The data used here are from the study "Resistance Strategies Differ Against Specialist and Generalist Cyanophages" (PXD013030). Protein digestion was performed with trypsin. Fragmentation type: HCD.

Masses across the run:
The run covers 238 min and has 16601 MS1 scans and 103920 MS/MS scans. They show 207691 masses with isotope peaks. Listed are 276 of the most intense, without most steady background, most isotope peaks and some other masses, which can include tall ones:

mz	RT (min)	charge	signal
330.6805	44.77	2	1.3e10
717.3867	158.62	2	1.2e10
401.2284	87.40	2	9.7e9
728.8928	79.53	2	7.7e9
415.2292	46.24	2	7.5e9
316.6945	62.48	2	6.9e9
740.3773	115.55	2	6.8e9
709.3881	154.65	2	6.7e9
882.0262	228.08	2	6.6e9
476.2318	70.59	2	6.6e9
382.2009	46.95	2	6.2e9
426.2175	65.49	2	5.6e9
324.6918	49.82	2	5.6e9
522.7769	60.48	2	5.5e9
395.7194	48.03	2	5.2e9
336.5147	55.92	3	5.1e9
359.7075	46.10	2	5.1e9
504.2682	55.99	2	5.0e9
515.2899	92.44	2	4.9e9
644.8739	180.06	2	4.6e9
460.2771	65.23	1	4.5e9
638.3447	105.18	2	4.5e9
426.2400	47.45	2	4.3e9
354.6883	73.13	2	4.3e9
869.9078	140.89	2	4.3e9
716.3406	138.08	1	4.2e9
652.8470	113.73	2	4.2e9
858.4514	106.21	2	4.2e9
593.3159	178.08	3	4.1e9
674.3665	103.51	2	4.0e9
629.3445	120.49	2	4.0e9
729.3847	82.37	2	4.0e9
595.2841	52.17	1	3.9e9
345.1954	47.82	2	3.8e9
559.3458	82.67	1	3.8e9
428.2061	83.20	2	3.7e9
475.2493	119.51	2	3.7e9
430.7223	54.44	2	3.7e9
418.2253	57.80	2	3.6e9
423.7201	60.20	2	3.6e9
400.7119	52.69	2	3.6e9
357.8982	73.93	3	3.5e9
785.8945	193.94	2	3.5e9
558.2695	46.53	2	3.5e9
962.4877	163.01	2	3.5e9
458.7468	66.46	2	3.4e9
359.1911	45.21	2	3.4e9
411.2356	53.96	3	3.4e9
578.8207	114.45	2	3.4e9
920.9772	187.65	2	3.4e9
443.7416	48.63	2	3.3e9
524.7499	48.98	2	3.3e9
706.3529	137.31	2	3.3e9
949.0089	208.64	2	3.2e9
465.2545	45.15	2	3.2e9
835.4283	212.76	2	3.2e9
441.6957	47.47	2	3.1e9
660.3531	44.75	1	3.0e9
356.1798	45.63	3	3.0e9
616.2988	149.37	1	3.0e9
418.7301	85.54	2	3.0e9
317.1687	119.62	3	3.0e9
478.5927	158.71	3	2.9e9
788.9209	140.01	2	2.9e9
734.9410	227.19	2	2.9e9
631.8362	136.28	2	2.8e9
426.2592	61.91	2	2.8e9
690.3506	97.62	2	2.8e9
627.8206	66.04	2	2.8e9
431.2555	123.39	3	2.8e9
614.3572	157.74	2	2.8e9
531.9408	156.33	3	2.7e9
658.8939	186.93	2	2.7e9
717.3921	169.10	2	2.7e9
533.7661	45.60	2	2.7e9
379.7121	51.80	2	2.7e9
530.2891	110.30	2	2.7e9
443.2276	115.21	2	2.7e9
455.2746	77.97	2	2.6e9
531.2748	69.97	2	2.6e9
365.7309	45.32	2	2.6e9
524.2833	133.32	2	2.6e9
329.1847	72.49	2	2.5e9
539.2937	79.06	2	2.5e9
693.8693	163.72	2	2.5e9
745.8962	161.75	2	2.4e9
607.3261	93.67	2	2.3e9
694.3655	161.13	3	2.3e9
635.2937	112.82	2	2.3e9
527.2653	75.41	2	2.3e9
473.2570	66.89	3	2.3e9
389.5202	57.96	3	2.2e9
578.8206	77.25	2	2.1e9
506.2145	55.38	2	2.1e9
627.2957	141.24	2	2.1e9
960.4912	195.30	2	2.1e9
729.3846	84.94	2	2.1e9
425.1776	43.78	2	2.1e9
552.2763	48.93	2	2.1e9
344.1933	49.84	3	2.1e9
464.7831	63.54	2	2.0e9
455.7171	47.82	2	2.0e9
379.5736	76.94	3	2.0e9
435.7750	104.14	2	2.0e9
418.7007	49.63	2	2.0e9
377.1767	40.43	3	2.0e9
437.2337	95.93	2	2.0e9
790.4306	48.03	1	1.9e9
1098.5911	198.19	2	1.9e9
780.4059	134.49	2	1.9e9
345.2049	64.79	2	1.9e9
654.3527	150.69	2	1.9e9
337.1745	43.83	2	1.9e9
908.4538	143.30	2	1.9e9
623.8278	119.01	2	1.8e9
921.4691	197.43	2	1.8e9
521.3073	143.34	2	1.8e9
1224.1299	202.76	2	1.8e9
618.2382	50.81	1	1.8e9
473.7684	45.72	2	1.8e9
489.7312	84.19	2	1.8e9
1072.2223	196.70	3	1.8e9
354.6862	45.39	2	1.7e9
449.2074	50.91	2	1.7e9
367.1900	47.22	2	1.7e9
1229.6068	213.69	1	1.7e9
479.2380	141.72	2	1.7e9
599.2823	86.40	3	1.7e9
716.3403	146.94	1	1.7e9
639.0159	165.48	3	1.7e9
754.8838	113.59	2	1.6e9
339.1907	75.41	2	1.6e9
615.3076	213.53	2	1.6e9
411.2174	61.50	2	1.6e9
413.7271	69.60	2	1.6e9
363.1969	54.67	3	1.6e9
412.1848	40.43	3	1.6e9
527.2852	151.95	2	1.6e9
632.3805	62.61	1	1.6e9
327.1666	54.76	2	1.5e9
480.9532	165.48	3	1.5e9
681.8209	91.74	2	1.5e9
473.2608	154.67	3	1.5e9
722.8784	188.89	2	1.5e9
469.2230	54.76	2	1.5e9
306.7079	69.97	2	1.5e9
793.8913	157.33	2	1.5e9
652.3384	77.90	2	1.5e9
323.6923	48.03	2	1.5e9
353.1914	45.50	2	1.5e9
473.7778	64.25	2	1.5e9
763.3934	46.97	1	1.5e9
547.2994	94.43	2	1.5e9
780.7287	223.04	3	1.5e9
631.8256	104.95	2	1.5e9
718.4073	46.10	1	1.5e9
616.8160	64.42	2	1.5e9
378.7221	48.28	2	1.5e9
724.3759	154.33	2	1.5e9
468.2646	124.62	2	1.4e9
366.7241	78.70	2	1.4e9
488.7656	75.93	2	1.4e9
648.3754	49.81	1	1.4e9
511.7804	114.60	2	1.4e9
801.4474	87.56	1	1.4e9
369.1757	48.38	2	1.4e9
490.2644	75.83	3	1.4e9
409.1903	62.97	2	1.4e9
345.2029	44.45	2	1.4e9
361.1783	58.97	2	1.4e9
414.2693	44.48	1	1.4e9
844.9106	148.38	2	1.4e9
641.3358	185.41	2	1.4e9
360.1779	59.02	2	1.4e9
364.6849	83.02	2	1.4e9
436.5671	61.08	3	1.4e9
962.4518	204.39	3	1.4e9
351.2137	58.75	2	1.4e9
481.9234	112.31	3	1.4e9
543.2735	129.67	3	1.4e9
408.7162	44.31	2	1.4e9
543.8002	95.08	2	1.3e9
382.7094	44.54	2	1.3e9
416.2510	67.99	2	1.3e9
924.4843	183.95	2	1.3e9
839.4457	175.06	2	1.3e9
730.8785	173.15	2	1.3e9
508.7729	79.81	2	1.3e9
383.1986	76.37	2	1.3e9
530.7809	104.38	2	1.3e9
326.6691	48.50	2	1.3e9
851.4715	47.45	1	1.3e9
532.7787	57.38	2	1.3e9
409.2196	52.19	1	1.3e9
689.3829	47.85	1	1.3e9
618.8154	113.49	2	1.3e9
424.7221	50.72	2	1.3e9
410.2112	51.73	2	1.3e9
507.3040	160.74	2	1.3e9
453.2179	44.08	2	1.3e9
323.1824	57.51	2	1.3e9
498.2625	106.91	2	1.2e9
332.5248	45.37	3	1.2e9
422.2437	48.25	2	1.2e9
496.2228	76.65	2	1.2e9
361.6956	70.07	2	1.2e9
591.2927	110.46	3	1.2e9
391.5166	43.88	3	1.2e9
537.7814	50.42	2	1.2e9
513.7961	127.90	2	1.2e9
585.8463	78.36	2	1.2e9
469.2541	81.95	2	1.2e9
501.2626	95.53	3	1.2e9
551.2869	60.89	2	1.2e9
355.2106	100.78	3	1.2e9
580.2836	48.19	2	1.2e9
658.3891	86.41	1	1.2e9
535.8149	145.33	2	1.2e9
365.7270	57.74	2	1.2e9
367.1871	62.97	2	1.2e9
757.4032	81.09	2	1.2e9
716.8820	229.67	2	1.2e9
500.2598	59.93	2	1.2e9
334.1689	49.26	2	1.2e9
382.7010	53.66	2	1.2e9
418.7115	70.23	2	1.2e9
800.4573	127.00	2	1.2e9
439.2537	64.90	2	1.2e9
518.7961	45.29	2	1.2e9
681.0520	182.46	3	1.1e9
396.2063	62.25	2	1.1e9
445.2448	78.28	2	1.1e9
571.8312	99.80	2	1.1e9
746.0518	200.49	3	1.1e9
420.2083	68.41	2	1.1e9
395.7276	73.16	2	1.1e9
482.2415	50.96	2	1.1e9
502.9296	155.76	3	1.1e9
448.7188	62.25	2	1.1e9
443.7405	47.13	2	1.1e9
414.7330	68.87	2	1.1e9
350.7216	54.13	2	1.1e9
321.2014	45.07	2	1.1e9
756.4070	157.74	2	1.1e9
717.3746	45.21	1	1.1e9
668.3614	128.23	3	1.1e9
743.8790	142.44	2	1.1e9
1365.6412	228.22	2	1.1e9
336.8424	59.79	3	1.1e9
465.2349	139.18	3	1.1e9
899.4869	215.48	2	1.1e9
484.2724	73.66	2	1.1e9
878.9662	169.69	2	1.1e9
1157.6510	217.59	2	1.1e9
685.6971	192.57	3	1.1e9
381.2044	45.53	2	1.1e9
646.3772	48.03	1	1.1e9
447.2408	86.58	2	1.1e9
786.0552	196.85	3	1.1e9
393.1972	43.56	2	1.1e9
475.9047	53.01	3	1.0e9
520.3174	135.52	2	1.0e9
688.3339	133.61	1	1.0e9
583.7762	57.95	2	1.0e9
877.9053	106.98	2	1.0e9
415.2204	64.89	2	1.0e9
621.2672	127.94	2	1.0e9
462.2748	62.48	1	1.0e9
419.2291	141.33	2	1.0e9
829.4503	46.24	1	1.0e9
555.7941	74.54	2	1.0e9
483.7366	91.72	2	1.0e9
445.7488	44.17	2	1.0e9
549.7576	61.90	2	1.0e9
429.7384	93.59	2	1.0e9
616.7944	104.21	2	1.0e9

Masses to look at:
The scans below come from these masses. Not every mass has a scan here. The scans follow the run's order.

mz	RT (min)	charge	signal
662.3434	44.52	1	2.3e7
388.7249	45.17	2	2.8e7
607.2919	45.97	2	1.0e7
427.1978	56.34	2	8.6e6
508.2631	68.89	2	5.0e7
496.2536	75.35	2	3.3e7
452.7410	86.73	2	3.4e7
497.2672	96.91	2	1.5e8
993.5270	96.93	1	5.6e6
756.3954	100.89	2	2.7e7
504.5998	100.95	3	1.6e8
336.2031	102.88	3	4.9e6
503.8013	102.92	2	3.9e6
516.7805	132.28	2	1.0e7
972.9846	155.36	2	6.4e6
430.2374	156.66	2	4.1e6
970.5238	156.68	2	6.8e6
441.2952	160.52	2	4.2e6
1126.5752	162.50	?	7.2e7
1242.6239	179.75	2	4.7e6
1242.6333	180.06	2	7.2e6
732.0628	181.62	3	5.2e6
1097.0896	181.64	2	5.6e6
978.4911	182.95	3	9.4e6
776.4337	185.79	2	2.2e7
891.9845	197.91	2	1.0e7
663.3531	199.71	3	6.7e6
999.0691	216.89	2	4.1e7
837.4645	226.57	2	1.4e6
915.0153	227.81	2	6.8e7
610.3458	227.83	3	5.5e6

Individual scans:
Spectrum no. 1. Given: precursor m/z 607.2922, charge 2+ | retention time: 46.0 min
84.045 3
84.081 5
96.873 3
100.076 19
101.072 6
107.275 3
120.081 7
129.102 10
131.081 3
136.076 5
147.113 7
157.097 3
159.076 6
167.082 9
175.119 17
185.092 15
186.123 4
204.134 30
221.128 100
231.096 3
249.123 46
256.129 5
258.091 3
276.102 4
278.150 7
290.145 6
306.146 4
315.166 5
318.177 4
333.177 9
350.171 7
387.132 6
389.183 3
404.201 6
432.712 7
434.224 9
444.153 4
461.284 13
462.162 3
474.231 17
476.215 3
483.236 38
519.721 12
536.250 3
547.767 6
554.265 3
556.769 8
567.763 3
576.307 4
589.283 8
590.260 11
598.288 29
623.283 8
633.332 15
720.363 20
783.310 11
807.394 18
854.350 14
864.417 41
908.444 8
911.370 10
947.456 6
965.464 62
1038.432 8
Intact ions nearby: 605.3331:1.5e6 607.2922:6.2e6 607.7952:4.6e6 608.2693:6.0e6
Interpretation: TFTGSSGDTK(+57.02)R
Assignment confidence: 70%
Fragment annotation: immonium F (120.081) | internal TG-CO (131.081) | internal TG (159.076) | y1+ (175.119) | a2+ (221.128) | b2+ (249.123) | internal FTG (306.146) | b3+ (350.171) | b4-H2O+ (389.183) | y7++ (404.201) | y8++ (432.712) | y3+ (461.284) | y9-H2O++ (474.231) | b5-H2O+ (476.215) | y9++ (483.236) | y10-H2O++ (547.767) | y10++ (556.769) | y4+ (576.307) | p-H2O++ (598.288) | y5+ (633.332) | y6+ (720.363) | y7+ (807.394) | b9+ (854.350) | y8+ (864.417) | y9-H2O+ (947.456) | y9+ (965.464)

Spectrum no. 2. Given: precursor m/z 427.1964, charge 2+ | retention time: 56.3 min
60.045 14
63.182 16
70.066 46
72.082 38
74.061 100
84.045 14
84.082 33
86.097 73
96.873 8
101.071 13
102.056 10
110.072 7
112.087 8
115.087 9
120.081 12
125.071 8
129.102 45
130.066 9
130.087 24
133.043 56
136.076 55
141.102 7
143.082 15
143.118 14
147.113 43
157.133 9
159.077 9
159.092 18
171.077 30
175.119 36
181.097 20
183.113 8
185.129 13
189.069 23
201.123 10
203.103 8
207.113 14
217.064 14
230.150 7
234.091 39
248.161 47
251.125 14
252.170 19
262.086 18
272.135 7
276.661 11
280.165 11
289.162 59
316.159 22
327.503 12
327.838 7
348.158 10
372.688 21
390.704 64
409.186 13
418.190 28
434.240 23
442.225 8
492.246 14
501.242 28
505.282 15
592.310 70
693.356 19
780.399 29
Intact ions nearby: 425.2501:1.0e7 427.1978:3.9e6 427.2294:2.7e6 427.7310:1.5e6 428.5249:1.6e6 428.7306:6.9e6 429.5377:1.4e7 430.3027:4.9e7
Interpretation: C(+57.02)TSAWTK
Assignment confidence: 99%
Fragment annotation: immonium S (60.045) | immonium T (74.061) | immonium K-NH3 (84.082) | y1-H2O+ (129.102) | y1-NH3+ (130.087) | a1+ (133.043) | y1+ (147.113) | immonium W (159.092) | y2-H2O+ (230.150) | a2+ (234.091) | y2+ (248.161) | b2+ (262.086) | p-H2O++ (418.190) | y3+ (434.240) | y4+ (505.282) | y5+ (592.310) | y6+ (693.356)

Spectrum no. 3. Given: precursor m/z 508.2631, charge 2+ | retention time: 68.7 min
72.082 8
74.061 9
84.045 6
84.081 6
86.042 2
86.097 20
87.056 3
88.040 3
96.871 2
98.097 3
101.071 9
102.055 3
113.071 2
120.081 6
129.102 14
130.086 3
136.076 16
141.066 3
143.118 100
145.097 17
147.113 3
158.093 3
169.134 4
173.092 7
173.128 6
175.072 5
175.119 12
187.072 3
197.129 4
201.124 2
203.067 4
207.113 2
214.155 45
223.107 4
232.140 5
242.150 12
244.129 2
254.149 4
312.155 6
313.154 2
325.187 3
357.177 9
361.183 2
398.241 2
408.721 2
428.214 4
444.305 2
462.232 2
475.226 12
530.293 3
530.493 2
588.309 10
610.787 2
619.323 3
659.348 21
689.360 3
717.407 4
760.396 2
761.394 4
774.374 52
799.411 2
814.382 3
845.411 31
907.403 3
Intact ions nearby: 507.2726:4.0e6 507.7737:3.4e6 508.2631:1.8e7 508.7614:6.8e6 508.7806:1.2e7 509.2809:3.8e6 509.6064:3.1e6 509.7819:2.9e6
Interpretation: (+57.02)-LADAINEGR
Assignment confidence: 85%
Fragment annotation: immonium E-H2O (84.045) | immonium L/I (86.097) | immonium N (87.056) | immonium D (88.040) | immonium E (102.055) | a1+ (143.118) | y1-NH3+ (158.093) | y1+ (175.119) | internal AD (187.072) | a2+ (214.155) | y2+ (232.140) | b2+ (242.150) | b3+ (357.177) | y3+ (361.183) | b4+ (428.214) | y4+ (475.226) | y5+ (588.309) | y6+ (659.348) | y7+ (774.374) | y8+ (845.411)

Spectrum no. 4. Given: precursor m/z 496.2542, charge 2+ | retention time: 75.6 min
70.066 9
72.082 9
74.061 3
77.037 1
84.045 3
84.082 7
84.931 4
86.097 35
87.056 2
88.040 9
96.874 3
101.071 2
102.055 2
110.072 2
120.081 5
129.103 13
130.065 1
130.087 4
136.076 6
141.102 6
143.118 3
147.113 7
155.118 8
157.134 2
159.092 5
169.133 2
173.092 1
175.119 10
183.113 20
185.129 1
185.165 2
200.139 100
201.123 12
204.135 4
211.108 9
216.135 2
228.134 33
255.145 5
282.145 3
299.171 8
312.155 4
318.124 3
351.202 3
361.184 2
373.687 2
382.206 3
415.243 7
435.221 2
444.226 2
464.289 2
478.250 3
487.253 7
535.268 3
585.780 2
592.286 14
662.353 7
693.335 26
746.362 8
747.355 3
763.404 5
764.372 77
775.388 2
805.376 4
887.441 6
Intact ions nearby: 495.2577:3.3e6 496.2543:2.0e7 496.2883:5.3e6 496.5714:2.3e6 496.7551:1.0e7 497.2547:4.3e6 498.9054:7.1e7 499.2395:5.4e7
Interpretation: NIATGSLC(+57.02)R
Assignment confidence: 99%
Fragment annotation: immonium T (74.061) | immonium L/I (86.097) | a1+ (87.056) | internal IA-CO (157.134) | internal AT (173.092) | y1+ (175.119) | internal SL-H2O (183.113) | internal IA (185.129) | a2+ (200.139) | internal SL (201.123) | b2-NH3+ (211.108) | b2+ (228.134) | b3-NH3+ (282.145) | b3+ (299.171) | y2-NH3+ (318.124) | y7-H2O++ (373.687) | b4-H2O+ (382.206) | p-H2O++ (487.253) | y4+ (535.268) | y5+ (592.286) | y6+ (693.335) | y7-H2O+ (746.362) | y7+ (764.372)

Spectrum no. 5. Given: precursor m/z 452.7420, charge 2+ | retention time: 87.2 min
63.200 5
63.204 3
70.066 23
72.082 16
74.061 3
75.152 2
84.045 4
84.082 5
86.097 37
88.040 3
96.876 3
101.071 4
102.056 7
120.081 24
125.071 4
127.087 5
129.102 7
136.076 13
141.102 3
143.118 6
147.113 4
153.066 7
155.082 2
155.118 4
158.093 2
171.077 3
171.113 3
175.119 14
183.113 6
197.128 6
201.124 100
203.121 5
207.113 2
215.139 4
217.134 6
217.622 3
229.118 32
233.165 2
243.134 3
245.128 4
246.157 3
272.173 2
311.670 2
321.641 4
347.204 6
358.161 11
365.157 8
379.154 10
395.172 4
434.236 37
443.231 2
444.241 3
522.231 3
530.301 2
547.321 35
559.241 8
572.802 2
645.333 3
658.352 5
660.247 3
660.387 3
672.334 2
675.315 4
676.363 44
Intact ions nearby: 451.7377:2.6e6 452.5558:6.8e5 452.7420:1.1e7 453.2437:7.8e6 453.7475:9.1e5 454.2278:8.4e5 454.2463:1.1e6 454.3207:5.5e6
Interpretation: DLEISTAR
Assignment confidence: 99%
Fragment annotation: immonium T (74.061) | immonium E-H2O (84.045) | immonium L/I (86.097) | a1+ (88.040) | immonium E (102.056) | y1-NH3+ (158.093) | y1+ (175.119) | a2+ (201.124) | internal LE-CO (215.139) | y4++ (217.622) | b2+ (229.118) | internal LE (243.134) | y2+ (246.157) | y3+ (347.204) | b3+ (358.161) | y4+ (434.236) | y5+ (547.321) | y6-H2O+ (658.352) | y6+ (676.363)

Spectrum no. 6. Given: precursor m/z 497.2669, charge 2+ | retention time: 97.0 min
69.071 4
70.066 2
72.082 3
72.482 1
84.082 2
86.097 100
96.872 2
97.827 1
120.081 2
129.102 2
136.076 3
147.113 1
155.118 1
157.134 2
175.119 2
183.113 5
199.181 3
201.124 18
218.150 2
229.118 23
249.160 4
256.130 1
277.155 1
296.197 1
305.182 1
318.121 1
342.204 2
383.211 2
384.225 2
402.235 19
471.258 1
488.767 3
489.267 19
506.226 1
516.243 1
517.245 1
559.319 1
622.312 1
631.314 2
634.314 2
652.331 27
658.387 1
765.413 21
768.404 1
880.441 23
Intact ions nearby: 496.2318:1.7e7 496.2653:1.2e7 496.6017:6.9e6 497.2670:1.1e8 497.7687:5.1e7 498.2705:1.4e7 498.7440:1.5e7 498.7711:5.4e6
Interpretation: IDIYSPSAK
Assignment confidence: 99%
Fragment annotation: immonium P (70.066) | immonium K-NH3 (84.082) | immonium L/I (86.097) | y1-H2O+ (129.102) | immonium Y (136.076) | y1+ (147.113) | a2+ (201.124) | y2+ (218.150) | b2+ (229.118) | internal IY-CO (249.160) | internal PSA (256.130) | internal IY (277.155) | y3+ (305.182) | b3+ (342.204) | y7++ (383.211) | y4-H2O+ (384.225) | y4+ (402.235) | y5-H2O+ (471.258) | y5+ (489.267) | y6-H2O+ (634.314) | y6+ (652.331) | y7+ (765.413) | y8+ (880.441)

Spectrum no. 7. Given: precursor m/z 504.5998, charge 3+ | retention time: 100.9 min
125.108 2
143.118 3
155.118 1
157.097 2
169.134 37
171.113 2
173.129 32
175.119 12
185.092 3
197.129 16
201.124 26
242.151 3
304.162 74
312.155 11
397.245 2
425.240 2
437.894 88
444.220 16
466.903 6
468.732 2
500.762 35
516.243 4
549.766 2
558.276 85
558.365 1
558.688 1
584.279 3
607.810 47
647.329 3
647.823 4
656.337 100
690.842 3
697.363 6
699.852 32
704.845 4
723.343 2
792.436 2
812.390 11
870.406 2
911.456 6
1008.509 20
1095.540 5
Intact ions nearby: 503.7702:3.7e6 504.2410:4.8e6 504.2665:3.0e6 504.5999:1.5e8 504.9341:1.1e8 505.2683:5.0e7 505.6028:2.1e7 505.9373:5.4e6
Interpretation: ISPVDLGASRPDER
Assignment confidence: 99%
Fragment annotation: internal LG-CO (143.118) | internal SP-CO (157.097) | internal PV-CO (169.134) | internal LG (171.113) | a2+ (173.129) | y1+ (175.119) | internal SP (185.092) | internal PV (197.129) | b2+ (201.124) | internal LGA (242.151) | y2+ (304.162) | internal PVD (312.155) | b4+ (397.245) | internal PVDL (425.240) | y12+++ (437.894) | y8++ (444.220) | y13+++ (466.903) | y9++ (500.762) | y4+ (516.243) | y10-NH3++ (549.766) | y10++ (558.276) | y11++ (607.810) | y12-H2O++ (647.329) | y12-NH3++ (647.823) | y12++ (656.337) | y13-H2O++ (690.842) | y13++ (699.852) | y8-NH3+ (870.406)

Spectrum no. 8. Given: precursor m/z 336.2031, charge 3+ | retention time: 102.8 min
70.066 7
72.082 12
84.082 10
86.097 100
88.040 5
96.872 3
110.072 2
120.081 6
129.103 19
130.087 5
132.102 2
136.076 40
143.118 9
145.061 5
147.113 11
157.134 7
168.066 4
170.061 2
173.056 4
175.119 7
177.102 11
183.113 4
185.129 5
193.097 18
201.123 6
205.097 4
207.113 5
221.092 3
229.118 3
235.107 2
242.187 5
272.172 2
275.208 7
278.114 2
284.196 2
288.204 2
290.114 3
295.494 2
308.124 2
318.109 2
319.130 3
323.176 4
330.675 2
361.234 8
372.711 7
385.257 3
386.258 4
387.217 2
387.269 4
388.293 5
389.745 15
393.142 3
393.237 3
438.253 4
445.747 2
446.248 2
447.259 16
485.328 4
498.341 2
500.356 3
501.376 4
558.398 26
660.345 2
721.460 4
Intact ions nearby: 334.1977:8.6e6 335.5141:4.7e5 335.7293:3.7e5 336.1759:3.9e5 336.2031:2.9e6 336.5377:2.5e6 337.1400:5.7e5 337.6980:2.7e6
Interpretation: LDGYGLLKK
Assignment confidence: 99%
Fragment annotation: immonium K-NH3 (84.082) | immonium L/I (86.097) | immonium D (88.040) | y1-H2O+ (129.103) | y1-NH3+ (130.087) | immonium Y (136.076) | internal DG-CO (145.061) | y1+ (147.113) | internal DG (173.056) | internal GY-CO (193.097) | a2+ (201.123) | internal GY (221.092) | b2+ (229.118) | internal LK (242.187) | y2+ (275.208) | internal GYG (278.114) | internal GLL (284.196) | y6++ (361.234) | y3+ (388.293) | y7++ (389.745) | internal DGYG (393.142) | y8-H2O++ (438.253) | y8++ (447.259) | y4+ (501.376) | y5+ (558.398) | y6+ (721.460)

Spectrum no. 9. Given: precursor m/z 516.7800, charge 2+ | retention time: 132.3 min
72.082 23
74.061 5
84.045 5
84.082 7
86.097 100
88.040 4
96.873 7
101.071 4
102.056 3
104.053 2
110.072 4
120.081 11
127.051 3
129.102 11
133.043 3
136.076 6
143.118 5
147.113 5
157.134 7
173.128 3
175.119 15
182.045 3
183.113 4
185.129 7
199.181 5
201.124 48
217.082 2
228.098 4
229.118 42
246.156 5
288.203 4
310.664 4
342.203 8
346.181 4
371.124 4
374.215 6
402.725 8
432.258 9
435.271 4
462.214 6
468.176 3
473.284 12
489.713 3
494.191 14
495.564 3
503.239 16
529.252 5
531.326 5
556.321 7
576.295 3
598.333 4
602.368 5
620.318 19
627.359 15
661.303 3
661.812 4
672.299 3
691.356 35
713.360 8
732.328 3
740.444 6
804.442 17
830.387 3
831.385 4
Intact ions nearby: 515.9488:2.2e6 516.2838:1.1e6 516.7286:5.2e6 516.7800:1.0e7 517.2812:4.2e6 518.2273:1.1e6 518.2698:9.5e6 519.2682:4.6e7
Interpretation: DLLAM(+15.99)VQAR
Assignment confidence: 99%
Fragment annotation: immonium V (72.082) | immonium Q-NH3 (84.045) | immonium L/I (86.097) | a1+ (88.040) | immonium Q (101.071) | immonium M (104.053) | internal LA-CO (157.134) | y1+ (175.119) | internal LA (185.129) | a2+ (201.124) | b2+ (229.118) | y2+ (246.156) | y5++ (310.664) | b3+ (342.203) | y6++ (346.181) | y3+ (374.215) | y7++ (402.725) | y4+ (473.284) | y5-CH4SO+ (556.321) | y5+ (620.318) | y6-CH4SO+ (627.359) | y6+ (691.356) | y7-CH4SO+ (740.444) | y7+ (804.442)

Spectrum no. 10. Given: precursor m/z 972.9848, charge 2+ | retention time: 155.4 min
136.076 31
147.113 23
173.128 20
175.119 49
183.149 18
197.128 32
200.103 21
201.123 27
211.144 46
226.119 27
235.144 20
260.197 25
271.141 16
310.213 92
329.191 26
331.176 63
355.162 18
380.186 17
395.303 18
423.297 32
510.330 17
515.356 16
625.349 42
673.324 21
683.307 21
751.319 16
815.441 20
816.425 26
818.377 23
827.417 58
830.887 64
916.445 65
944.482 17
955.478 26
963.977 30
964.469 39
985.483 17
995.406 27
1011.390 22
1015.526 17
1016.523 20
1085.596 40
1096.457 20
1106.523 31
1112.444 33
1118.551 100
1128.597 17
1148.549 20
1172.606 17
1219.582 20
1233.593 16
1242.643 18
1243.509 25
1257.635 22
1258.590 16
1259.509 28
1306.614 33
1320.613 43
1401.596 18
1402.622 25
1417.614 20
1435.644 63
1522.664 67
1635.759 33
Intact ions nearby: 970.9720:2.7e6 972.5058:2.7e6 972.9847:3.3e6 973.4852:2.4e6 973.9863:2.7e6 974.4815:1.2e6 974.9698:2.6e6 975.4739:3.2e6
Interpretation: IPVLSN(+0.98)SDPSGC(+57.02)SDAALLK
Assignment confidence: 99%
Fragment annotation: y1+ (147.113) | internal LS-CO (173.128) | a2+ (183.149) | internal PV (197.128) | internal LS (201.123) | b2+ (211.144) | y2+ (260.197) | b3+ (310.213) | a4+ (395.303) | b4+ (423.297) | b5+ (510.330) | y5+ (515.356) | b6+ (625.349) | y16++ (818.377) | b8+ (827.417) | y18++ (916.445) | p-H2O++ (963.977) | p-NH3++ (964.469) | y11+ (1118.551) | y12+ (1233.593) | y13+ (1320.613) | y14-H2O+ (1417.614) | y14+ (1435.644) | y15+ (1522.664) | y16+ (1635.759)

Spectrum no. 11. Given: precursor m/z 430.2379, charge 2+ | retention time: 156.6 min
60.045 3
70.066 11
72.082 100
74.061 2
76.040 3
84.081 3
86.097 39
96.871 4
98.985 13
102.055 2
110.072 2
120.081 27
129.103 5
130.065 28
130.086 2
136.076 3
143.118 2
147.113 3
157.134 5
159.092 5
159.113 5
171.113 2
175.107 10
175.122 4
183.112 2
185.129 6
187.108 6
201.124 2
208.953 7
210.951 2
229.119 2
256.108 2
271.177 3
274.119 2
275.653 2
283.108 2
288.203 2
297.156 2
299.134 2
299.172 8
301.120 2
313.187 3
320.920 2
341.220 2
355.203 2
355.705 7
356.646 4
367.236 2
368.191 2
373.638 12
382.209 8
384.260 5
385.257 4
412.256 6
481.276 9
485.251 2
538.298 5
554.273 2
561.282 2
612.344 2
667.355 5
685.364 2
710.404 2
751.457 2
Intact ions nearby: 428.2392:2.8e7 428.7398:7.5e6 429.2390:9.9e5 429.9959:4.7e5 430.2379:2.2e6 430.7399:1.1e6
Interpretation: IAAGVWSVG
Assignment confidence: 98%
Fragment annotation: immonium S (60.045) | immonium V (72.082) | y1+ (76.040) | immonium L/I (86.097) | a2+ (157.134) | immonium W (159.092) | internal SV-CO (159.113) | y2+ (175.107) | b2+ (185.129) | internal SV (187.108) | internal WS-H2O (256.108) | internal WS (274.119) | internal AAGV (299.172) | b4+ (313.187) | a5+ (384.260) | b5+ (412.256) | b7-H2O+ (667.355) | b7+ (685.364)

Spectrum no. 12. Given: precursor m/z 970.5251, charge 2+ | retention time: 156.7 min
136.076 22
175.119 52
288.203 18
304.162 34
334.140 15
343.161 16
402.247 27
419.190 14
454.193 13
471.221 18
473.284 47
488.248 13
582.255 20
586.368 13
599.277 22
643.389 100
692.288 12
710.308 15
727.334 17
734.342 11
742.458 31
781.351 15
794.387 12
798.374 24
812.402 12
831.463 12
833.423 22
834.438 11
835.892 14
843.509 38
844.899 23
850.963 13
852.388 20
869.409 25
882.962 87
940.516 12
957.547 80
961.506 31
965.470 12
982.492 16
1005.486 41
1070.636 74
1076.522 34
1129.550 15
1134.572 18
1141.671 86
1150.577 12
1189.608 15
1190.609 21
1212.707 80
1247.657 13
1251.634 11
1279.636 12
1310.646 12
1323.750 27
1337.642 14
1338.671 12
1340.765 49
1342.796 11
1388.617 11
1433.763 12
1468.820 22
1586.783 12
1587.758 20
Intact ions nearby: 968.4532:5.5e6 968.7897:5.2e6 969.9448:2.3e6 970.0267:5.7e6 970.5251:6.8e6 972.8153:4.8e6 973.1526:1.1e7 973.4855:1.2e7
Interpretation: LGGDQQQAALNTVGLANIR selected as M+1
Assignment confidence: 99%
Fragment annotation: y1+ (175.119) | y2+ (288.203) | b4+ (343.161) | y3+ (402.247) | b5-NH3+ (454.193) | b5+ (471.221) | y4+ (473.284) | b6-NH3+ (582.255) | y5+ (586.368) | b6+ (599.277) | y6+ (643.389) | b7-NH3+ (710.308) | b7+ (727.334) | y7+ (742.458) | b8-NH3+ (781.351) | b8+ (798.374) | y8+ (843.509) | b9-NH3+ (852.388) | b9+ (869.409) | y9-NH3+ (940.516) | y9+ (957.547) | p-NH3++ (961.506) | b10-NH3+ (965.470) | b10+ (982.492) | y10+ (1070.636) | y11+ (1141.671) | y12+ (1212.707) | b13-NH3+ (1279.636) | y13-NH3+ (1323.750) | y13+ (1340.765) | y14+ (1468.820)

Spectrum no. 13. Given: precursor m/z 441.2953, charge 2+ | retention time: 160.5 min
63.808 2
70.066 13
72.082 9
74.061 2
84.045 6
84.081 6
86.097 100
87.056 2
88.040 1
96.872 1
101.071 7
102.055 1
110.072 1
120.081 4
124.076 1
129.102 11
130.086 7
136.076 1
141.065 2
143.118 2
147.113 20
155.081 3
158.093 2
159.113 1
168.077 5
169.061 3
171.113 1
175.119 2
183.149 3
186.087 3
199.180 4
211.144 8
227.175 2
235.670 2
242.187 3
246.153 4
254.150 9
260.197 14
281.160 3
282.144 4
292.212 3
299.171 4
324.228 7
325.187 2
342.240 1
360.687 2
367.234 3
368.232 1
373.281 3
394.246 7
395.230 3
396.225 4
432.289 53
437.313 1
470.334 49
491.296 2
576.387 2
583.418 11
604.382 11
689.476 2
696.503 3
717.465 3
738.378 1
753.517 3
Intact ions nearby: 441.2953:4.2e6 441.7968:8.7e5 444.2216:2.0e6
Interpretation: QGILPLLK
Assignment confidence: 99%
Fragment annotation: immonium P (70.066) | immonium Q-NH3 (84.045) | immonium K-NH3 (84.081) | immonium L/I (86.097) | a1+ (101.071) | y1-H2O+ (129.102) | y1-NH3+ (130.086) | internal GI-CO (143.118) | y1+ (147.113) | a2+ (158.093) | b2-H2O+ (168.077) | b2-NH3+ (169.061) | internal GI (171.113) | internal LP-CO (183.149) | b2+ (186.087) | internal IL-CO (199.180) | internal LP (211.144) | internal IL (227.175) | y4++ (235.670) | y2-H2O+ (242.187) | y2+ (260.197) | b3-H2O+ (281.160) | b3-NH3+ (282.144) | y5++ (292.212) | b3+ (299.171) | internal ILP (324.228) | y3+ (373.281) | b4-H2O+ (394.246) | b4-NH3+ (395.230) | p-H2O++ (432.289) | internal ILPL (437.313) | y4+ (470.334) | b5-H2O+ (491.296) | y5+ (583.418) | b6-H2O+ (604.382) | y6+ (696.503) | b7-H2O+ (717.465) | y7+ (753.517)

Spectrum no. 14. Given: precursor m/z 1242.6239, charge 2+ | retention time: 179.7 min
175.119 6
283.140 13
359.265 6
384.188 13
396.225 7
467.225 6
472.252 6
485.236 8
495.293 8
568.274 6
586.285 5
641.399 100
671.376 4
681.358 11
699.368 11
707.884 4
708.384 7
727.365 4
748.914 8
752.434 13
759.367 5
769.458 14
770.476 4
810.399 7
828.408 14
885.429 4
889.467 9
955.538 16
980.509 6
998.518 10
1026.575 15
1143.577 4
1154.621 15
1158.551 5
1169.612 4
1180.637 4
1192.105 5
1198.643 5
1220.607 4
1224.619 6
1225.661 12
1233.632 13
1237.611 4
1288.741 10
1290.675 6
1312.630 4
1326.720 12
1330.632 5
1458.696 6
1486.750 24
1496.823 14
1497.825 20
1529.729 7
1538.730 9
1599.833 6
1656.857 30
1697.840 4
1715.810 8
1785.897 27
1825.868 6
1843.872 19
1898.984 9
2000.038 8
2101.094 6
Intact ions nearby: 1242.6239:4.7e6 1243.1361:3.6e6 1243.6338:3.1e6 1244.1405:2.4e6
Interpretation: TPGQTTIEGLC(+57.02)TAQAWQPGQLVK
Assignment confidence: 90%
Fragment annotation: internal PGQ (283.140) | y3+ (359.265) | b4+ (384.188) | internal PGQL (396.225) | b5-H2O+ (467.225) | b5+ (485.236) | internal PGQLV (495.293) | b6-H2O+ (568.274) | b6+ (586.285) | y6+ (641.399) | a7+ (671.376) | b7-H2O+ (681.358) | b7+ (699.368) | y7-NH3+ (752.434) | y7+ (769.458) | b8-H2O+ (810.399) | b8+ (828.408) | b9+ (885.429) | y8+ (955.538) | b10-H2O+ (980.509) | b10+ (998.518) | y9+ (1026.575) | y21++ (1143.577) | b11+ (1158.551) | y22++ (1192.105) | y11+ (1225.661) | p-H2O++ (1233.632) | b13-H2O+ (1312.630) | y12+ (1326.720) | b13+ (1330.632) | b14+ (1458.696) | y13+ (1486.750) | b15+ (1529.729) | y14+ (1599.833) | y15+ (1656.857) | b16+ (1715.810) | y16+ (1785.897) | b17-H2O+ (1825.868) | b17+ (1843.872) | y17+ (1898.984) | y18+ (2000.038) | y19+ (2101.094)

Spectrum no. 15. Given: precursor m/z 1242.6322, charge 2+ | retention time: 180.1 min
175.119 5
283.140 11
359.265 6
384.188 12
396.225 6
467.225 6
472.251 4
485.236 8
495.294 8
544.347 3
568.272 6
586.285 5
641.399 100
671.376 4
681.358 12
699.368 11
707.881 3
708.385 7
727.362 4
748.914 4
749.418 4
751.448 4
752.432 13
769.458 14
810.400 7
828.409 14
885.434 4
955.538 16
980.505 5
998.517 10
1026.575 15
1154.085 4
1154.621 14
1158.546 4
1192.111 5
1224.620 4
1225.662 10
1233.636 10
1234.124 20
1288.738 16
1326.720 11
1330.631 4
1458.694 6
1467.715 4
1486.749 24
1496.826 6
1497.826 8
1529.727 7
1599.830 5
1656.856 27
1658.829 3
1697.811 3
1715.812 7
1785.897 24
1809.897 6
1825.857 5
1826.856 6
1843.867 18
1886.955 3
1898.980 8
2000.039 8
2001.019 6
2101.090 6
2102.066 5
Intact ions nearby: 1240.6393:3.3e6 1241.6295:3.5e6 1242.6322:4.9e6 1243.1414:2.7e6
Same precursor as scan 14 and at about the same time. The peaks in common include scan 14's y13+, y14+, y15+, y16+, y17+, y18+, y19+ and y22++.
Interpretation: TPGQTTIEGLC(+57.02)TAQAWQPGQLVK
Assignment confidence: 99%
Fragment annotation: internal PGQ (283.140) | y3+ (359.265) | b4+ (384.188) | internal PGQL (396.225) | b5-H2O+ (467.225) | b5+ (485.236) | internal PGQLV (495.294) | y5+ (544.347) | b6-H2O+ (568.272) | b6+ (586.285) | y6+ (641.399) | a7+ (671.376) | b7-H2O+ (681.358) | b7+ (699.368) | y7-NH3+ (752.432) | y7+ (769.458) | b8-H2O+ (810.400) | b8+ (828.409) | b9+ (885.434) | y8+ (955.538) | b10-H2O+ (980.505) | b10+ (998.517) | y9+ (1026.575) | b11+ (1158.546) | y22++ (1192.111) | y11+ (1225.662) | p-H2O++ (1233.636) | p-NH3++ (1234.124) | y12+ (1326.720) | b13+ (1330.631) | b14+ (1458.694) | y13+ (1486.749) | b15+ (1529.727) | y14+ (1599.830) | y15+ (1656.856) | b16-H2O+ (1697.811) | b16+ (1715.812) | y16+ (1785.897) | b17-H2O+ (1825.857) | b17-NH3+ (1826.856) | b17+ (1843.867) | y17+ (1898.980) | y18+ (2000.039) | y19+ (2101.090)

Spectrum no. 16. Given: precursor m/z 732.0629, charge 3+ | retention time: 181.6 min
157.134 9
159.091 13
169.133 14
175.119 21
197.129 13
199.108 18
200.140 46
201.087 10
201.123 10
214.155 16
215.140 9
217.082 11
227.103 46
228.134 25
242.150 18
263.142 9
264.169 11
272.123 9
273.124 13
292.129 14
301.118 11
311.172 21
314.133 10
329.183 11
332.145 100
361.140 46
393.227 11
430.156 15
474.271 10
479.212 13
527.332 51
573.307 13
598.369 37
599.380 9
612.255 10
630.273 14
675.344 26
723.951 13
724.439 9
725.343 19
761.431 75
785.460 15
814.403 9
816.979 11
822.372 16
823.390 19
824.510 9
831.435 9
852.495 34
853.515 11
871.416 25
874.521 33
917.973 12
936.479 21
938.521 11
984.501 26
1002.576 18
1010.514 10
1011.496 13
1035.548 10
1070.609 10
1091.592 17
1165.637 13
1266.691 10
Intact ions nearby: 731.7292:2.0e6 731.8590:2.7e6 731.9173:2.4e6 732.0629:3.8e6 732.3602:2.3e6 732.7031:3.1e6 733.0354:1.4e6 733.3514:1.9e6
Interpretation: NITAGTQQLTYQLYAPALAR selected as M+1
Assignment confidence: 99%
Fragment annotation: y1+ (175.119) | a2+ (200.140) | b2+ (228.134) | y5++ (264.169) | b3-H2O+ (311.172) | b3+ (329.183) | y5+ (527.332) | y6+ (598.369) | y7+ (761.431) | b8+ (814.403) | y8+ (874.521) | y9+ (1002.576) | y10+ (1165.637) | y11+ (1266.691)

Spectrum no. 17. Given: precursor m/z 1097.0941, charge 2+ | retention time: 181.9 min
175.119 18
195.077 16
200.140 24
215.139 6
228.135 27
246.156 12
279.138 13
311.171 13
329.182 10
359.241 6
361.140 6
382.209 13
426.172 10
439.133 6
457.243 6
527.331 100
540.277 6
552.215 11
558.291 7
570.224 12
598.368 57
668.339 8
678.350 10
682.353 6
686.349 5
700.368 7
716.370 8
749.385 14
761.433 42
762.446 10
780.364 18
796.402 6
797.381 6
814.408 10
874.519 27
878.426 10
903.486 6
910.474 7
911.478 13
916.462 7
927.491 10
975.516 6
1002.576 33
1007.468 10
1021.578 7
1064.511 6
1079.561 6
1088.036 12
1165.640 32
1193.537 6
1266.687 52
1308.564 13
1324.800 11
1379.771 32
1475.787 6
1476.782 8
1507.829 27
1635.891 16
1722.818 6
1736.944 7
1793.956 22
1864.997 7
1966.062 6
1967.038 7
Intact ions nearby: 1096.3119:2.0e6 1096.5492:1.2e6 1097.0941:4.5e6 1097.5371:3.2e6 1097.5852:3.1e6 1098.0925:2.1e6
Interpretation: NITAGTQQLTYQLYAPALAR
Assignment confidence: 99%
Fragment annotation: y1+ (175.119) | a2+ (200.140) | internal IT (215.139) | b2+ (228.135) | y2+ (246.156) | b3-H2O+ (311.171) | b3+ (329.182) | y3+ (359.241) | b4-H2O+ (382.209) | b5+ (457.243) | y5+ (527.331) | b6-H2O+ (540.277) | b6+ (558.291) | y6+ (598.368) | b7-H2O+ (668.339) | b7+ (686.349) | y7+ (761.433) | b8-H2O+ (796.402) | b8-NH3+ (797.381) | b8+ (814.408) | y8+ (874.519) | b9+ (927.491) | y9+ (1002.576) | y10+ (1165.640) | y11+ (1266.687) | y12+ (1379.771) | y13+ (1507.829) | y14+ (1635.891) | y15+ (1736.944) | y16+ (1793.956) | y17+ (1864.997)

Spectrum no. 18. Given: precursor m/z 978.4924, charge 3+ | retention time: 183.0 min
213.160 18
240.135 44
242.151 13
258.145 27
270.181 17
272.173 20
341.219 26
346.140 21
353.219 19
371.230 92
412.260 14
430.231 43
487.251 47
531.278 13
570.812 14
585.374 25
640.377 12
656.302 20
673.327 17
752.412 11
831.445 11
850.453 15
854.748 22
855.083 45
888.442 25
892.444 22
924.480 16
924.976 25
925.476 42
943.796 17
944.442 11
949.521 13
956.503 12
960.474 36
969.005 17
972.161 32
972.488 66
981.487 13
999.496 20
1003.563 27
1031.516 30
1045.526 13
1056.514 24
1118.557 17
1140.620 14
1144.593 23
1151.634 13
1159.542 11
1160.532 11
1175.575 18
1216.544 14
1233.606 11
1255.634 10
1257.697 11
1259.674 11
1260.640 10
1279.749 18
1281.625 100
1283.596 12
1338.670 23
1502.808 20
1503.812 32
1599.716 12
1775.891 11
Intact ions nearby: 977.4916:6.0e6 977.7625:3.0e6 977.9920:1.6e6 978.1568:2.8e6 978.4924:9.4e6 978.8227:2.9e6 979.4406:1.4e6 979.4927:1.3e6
Interpretation: EKLPDNFQTAEYLQDHGFVDTIVPR selected as M+1
Assignment confidence: 90%
Fragment annotation: b2-H2O+ (240.135) | b2+ (258.145) | y2+ (272.173) | b3-H2O+ (353.219) | b3+ (371.230) | y10++ (570.812) | y5+ (585.374) | y22+++ (854.748) | y22+++ iso1 (855.083) | y23+++ (892.444) | p-H2O+++ (972.161) | b8+ (972.488) | y9+ (1003.563) | b9-NH3+ (1056.514) | y19++ (1118.557) | y10+ (1140.620) | y20++ (1175.575) | b21-NH3++ (1216.544) | y11+ (1255.634) | b22++ (1281.625)

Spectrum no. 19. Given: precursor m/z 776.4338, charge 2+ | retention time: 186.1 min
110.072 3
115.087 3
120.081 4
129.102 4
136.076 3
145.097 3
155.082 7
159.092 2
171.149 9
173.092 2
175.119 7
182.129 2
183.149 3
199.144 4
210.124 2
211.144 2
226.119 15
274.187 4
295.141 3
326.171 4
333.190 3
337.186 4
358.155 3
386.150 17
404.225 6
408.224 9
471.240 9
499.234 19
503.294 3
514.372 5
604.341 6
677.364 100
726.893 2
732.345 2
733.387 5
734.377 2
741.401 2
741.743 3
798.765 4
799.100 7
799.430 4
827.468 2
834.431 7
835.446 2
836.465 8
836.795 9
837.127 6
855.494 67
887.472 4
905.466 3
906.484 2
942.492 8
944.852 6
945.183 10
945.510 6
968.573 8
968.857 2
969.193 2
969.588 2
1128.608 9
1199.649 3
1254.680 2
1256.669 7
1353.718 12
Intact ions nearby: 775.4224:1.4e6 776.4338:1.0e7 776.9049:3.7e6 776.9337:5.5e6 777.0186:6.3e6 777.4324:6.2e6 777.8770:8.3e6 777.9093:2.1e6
Interpretation: VVPGAC(+57.02)IPEDLILR
Assignment confidence: 99%
Fragment annotation: internal PG (155.082) | a2+ (171.149) | y1+ (175.119) | internal IP-CO (183.149) | b2+ (199.144) | internal IP (211.144) | internal PGA (226.119) | internal PGAC(+57.02) (386.150) | internal PGAC(+57.02)I (499.234) | y4+ (514.372) | y12++ (677.364) | y13++ (726.893) | y7+ (855.494) | y8+ (968.573) | y9+ (1128.608) | y10+ (1199.649) | y11+ (1256.669) | y12+ (1353.718)

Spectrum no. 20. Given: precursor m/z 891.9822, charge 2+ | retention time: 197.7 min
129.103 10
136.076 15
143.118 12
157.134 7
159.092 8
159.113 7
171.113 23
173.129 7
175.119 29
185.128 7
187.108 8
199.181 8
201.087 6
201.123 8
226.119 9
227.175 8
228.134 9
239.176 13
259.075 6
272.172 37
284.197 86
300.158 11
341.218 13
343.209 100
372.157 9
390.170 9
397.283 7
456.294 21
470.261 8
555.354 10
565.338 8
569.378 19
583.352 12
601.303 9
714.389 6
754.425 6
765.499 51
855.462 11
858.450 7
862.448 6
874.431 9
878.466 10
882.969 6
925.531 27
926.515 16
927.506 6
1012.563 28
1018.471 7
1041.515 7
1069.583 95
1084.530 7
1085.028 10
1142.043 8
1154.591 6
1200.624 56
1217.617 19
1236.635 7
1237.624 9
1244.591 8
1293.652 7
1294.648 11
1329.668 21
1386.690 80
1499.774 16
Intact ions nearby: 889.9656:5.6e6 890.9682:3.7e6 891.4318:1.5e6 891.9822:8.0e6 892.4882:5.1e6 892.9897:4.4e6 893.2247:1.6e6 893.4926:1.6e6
Interpretation: GLLLGEMGSC(+57.02)PVLIAPR
Assignment confidence: 99%
Fragment annotation: a2+ (143.118) | internal IA-CO (157.134) | b2+ (171.113) | y1+ (175.119) | internal IA (185.128) | internal LL-CO (199.181) | internal LL (227.175) | y2+ (272.172) | b3+ (284.197) | internal LGE (300.158) | y3+ (343.209) | b4+ (397.283) | y4+ (456.294) | a6+ (555.354) | b6-H2O+ (565.338) | y5+ (569.378) | b6+ (583.352) | b7+ (714.389) | y7+ (765.499) | y8+ (925.531) | y9+ (1012.563) | b10+ (1018.471) | y10+ (1069.583) | y11+ (1200.624) | y12+ (1329.668) | y13+ (1386.690) | y14+ (1499.774)

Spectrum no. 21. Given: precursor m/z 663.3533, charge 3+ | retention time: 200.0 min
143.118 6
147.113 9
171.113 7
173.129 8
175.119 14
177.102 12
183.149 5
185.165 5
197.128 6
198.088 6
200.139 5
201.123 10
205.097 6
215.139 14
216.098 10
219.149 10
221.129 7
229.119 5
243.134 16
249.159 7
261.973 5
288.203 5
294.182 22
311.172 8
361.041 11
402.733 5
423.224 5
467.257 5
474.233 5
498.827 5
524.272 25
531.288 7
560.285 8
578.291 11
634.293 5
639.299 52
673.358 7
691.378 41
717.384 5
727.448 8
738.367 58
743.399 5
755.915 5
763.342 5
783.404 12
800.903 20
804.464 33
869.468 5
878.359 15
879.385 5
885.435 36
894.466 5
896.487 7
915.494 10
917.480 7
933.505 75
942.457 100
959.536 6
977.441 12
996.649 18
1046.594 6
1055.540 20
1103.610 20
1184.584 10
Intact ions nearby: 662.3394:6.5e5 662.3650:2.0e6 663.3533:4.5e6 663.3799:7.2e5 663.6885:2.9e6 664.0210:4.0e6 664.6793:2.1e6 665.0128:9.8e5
Interpretation: KAYQSLLELGFVDTEFK
Assignment confidence: 99%
Fragment annotation: internal LG-CO (143.118) | y1+ (147.113) | internal LG (171.113) | internal SL-CO (173.129) | internal GF-CO (177.102) | internal QS-H2O (198.088) | b2+ (200.139) | internal SL (201.123) | internal GF (205.097) | internal LE-CO (215.139) | internal QS (216.098) | internal LE (243.134) | y2+ (294.182) | b7++ (402.733) | y3+ (423.224) | b8++ (467.257) | b4-NH3+ (474.233) | y4+ (524.272) | b5-H2O+ (560.285) | b5+ (578.291) | y5+ (639.299) | b6+ (691.378) | y6+ (738.367) | b7+ (804.464) | y7+ (885.435) | b8-H2O+ (915.494) | b8+ (933.505) | y8+ (942.457) | b9+ (1046.594) | y9+ (1055.540) | b10+ (1103.610) | y10+ (1184.584)

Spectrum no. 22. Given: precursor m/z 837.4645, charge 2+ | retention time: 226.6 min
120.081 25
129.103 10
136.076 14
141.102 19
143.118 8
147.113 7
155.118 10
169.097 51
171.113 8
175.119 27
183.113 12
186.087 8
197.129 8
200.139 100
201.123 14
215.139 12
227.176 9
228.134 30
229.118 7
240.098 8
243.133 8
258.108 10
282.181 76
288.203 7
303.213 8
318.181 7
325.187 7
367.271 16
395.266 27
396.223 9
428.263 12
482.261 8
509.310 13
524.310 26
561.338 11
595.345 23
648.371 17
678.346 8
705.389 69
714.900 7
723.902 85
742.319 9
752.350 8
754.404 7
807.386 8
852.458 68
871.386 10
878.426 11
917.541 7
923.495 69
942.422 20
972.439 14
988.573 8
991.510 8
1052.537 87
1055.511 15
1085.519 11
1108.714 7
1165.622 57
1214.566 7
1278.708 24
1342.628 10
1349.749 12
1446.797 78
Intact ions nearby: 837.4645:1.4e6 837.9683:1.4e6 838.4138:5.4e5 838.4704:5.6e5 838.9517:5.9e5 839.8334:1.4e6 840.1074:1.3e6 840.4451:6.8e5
Interpretation: NIPALLEAFGSSSVLR
Assignment confidence: 99%
Fragment annotation: immonium F (120.081) | internal PA-CO (141.102) | internal PA (169.097) | y1+ (175.119) | a2+ (200.139) | internal LE-CO (215.139) | internal LL (227.176) | b2+ (228.134) | internal LE (243.133) | internal IPA (282.181) | y2+ (288.203) | b3+ (325.187) | internal IPAL (395.266) | b4+ (396.223) | b5+ (509.310) | internal PALLE (524.310) | y5+ (561.338) | internal PALLEA (595.345) | y6+ (648.371) | y7+ (705.389) | y14-H2O++ (714.900) | y14++ (723.902) | y8+ (852.458) | y9+ (923.495) | y10+ (1052.537) | y11+ (1165.622) | y12+ (1278.708) | y13+ (1349.749) | y14+ (1446.797)

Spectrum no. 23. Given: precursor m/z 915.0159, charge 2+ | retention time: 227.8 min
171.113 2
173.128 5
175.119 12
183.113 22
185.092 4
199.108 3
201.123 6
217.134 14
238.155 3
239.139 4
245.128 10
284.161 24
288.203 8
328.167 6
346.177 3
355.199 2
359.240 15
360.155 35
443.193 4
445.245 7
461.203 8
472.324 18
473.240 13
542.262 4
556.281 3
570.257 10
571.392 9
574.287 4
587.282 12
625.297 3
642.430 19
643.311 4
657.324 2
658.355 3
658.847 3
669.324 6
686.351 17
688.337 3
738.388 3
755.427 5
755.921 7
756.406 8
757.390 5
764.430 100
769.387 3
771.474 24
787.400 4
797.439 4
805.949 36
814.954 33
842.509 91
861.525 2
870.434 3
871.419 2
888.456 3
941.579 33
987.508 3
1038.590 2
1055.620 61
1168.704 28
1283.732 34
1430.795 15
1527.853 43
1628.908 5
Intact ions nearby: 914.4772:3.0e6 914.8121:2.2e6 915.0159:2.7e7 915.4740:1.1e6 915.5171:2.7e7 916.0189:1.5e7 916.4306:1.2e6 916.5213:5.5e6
Interpretation: VTTPFDLNVAEAVLALR
Assignment confidence: 99%
Fragment annotation: internal VA (171.113) | a2+ (173.128) | y1+ (175.119) | b2-H2O+ (183.113) | internal TP (199.108) | b2+ (201.123) | internal PF-CO (217.134) | internal PF (245.128) | b3-H2O+ (284.161) | y2+ (288.203) | internal TPF-H2O (328.167) | internal TPF (346.177) | y3+ (359.240) | internal PFD (360.155) | internal TPFD (461.203) | y4+ (472.324) | internal PFDL (473.240) | y5+ (571.392) | internal PFDLN (587.282) | y6+ (642.430) | b6-H2O+ (643.311) | internal PFDLNV (686.351) | y14-H2O++ (755.427) | y14-NH3++ (755.921) | y14++ (764.430) | y7+ (771.474) | y15-H2O++ (805.949) | y15++ (814.954) | y8+ (842.509) | b8-H2O+ (870.434) | b8-NH3+ (871.419) | y9+ (941.579) | b9+ (987.508) | y10-NH3+ (1038.590) | y10+ (1055.620) | y11+ (1168.704) | y12+ (1283.732) | y13+ (1430.795) | y14+ (1527.853) | y15+ (1628.908)

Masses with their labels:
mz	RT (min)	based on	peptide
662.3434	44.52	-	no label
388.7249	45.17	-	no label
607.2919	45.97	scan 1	TFTGSSGDTK(+57.02)R (uncertain)
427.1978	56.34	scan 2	C(+57.02)TSAWTK
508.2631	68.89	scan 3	(+57.02)-LADAINEGR
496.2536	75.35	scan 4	NIATGSLC(+57.02)R
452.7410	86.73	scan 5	DLEISTAR
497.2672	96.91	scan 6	IDIYSPSAK
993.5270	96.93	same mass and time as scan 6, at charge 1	IDIYSPSAK
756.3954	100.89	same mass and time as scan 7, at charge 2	ISPVDLGASRPDER
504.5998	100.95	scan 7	ISPVDLGASRPDER
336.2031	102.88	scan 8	LDGYGLLKK
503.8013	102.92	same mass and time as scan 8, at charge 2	LDGYGLLKK
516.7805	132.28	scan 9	DLLAM(+15.99)VQAR
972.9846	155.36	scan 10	IPVLSN(+0.98)SDPSGC(+57.02)SDAALLK
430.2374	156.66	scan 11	IAAGVWSVG
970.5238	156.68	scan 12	LGGDQQQAALNTVGLANIR selected as M+1
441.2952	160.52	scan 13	QGILPLLK
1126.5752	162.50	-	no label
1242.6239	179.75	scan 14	TPGQTTIEGLC(+57.02)TAQAWQPGQLVK
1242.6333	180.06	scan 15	TPGQTTIEGLC(+57.02)TAQAWQPGQLVK
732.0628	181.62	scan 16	NITAGTQQLTYQLYAPALAR selected as M+1
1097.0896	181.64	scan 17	NITAGTQQLTYQLYAPALAR
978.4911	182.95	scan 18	EKLPDNFQTAEYLQDHGFVDTIVPR selected as M+1
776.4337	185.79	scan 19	VVPGAC(+57.02)IPEDLILR
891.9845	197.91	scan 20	GLLLGEMGSC(+57.02)PVLIAPR
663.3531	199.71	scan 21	KAYQSLLELGFVDTEFK
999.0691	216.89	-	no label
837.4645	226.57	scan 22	NIPALLEAFGSSSVLR
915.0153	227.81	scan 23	VTTPFDLNVAEAVLALR
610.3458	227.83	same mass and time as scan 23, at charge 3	VTTPFDLNVAEAVLALR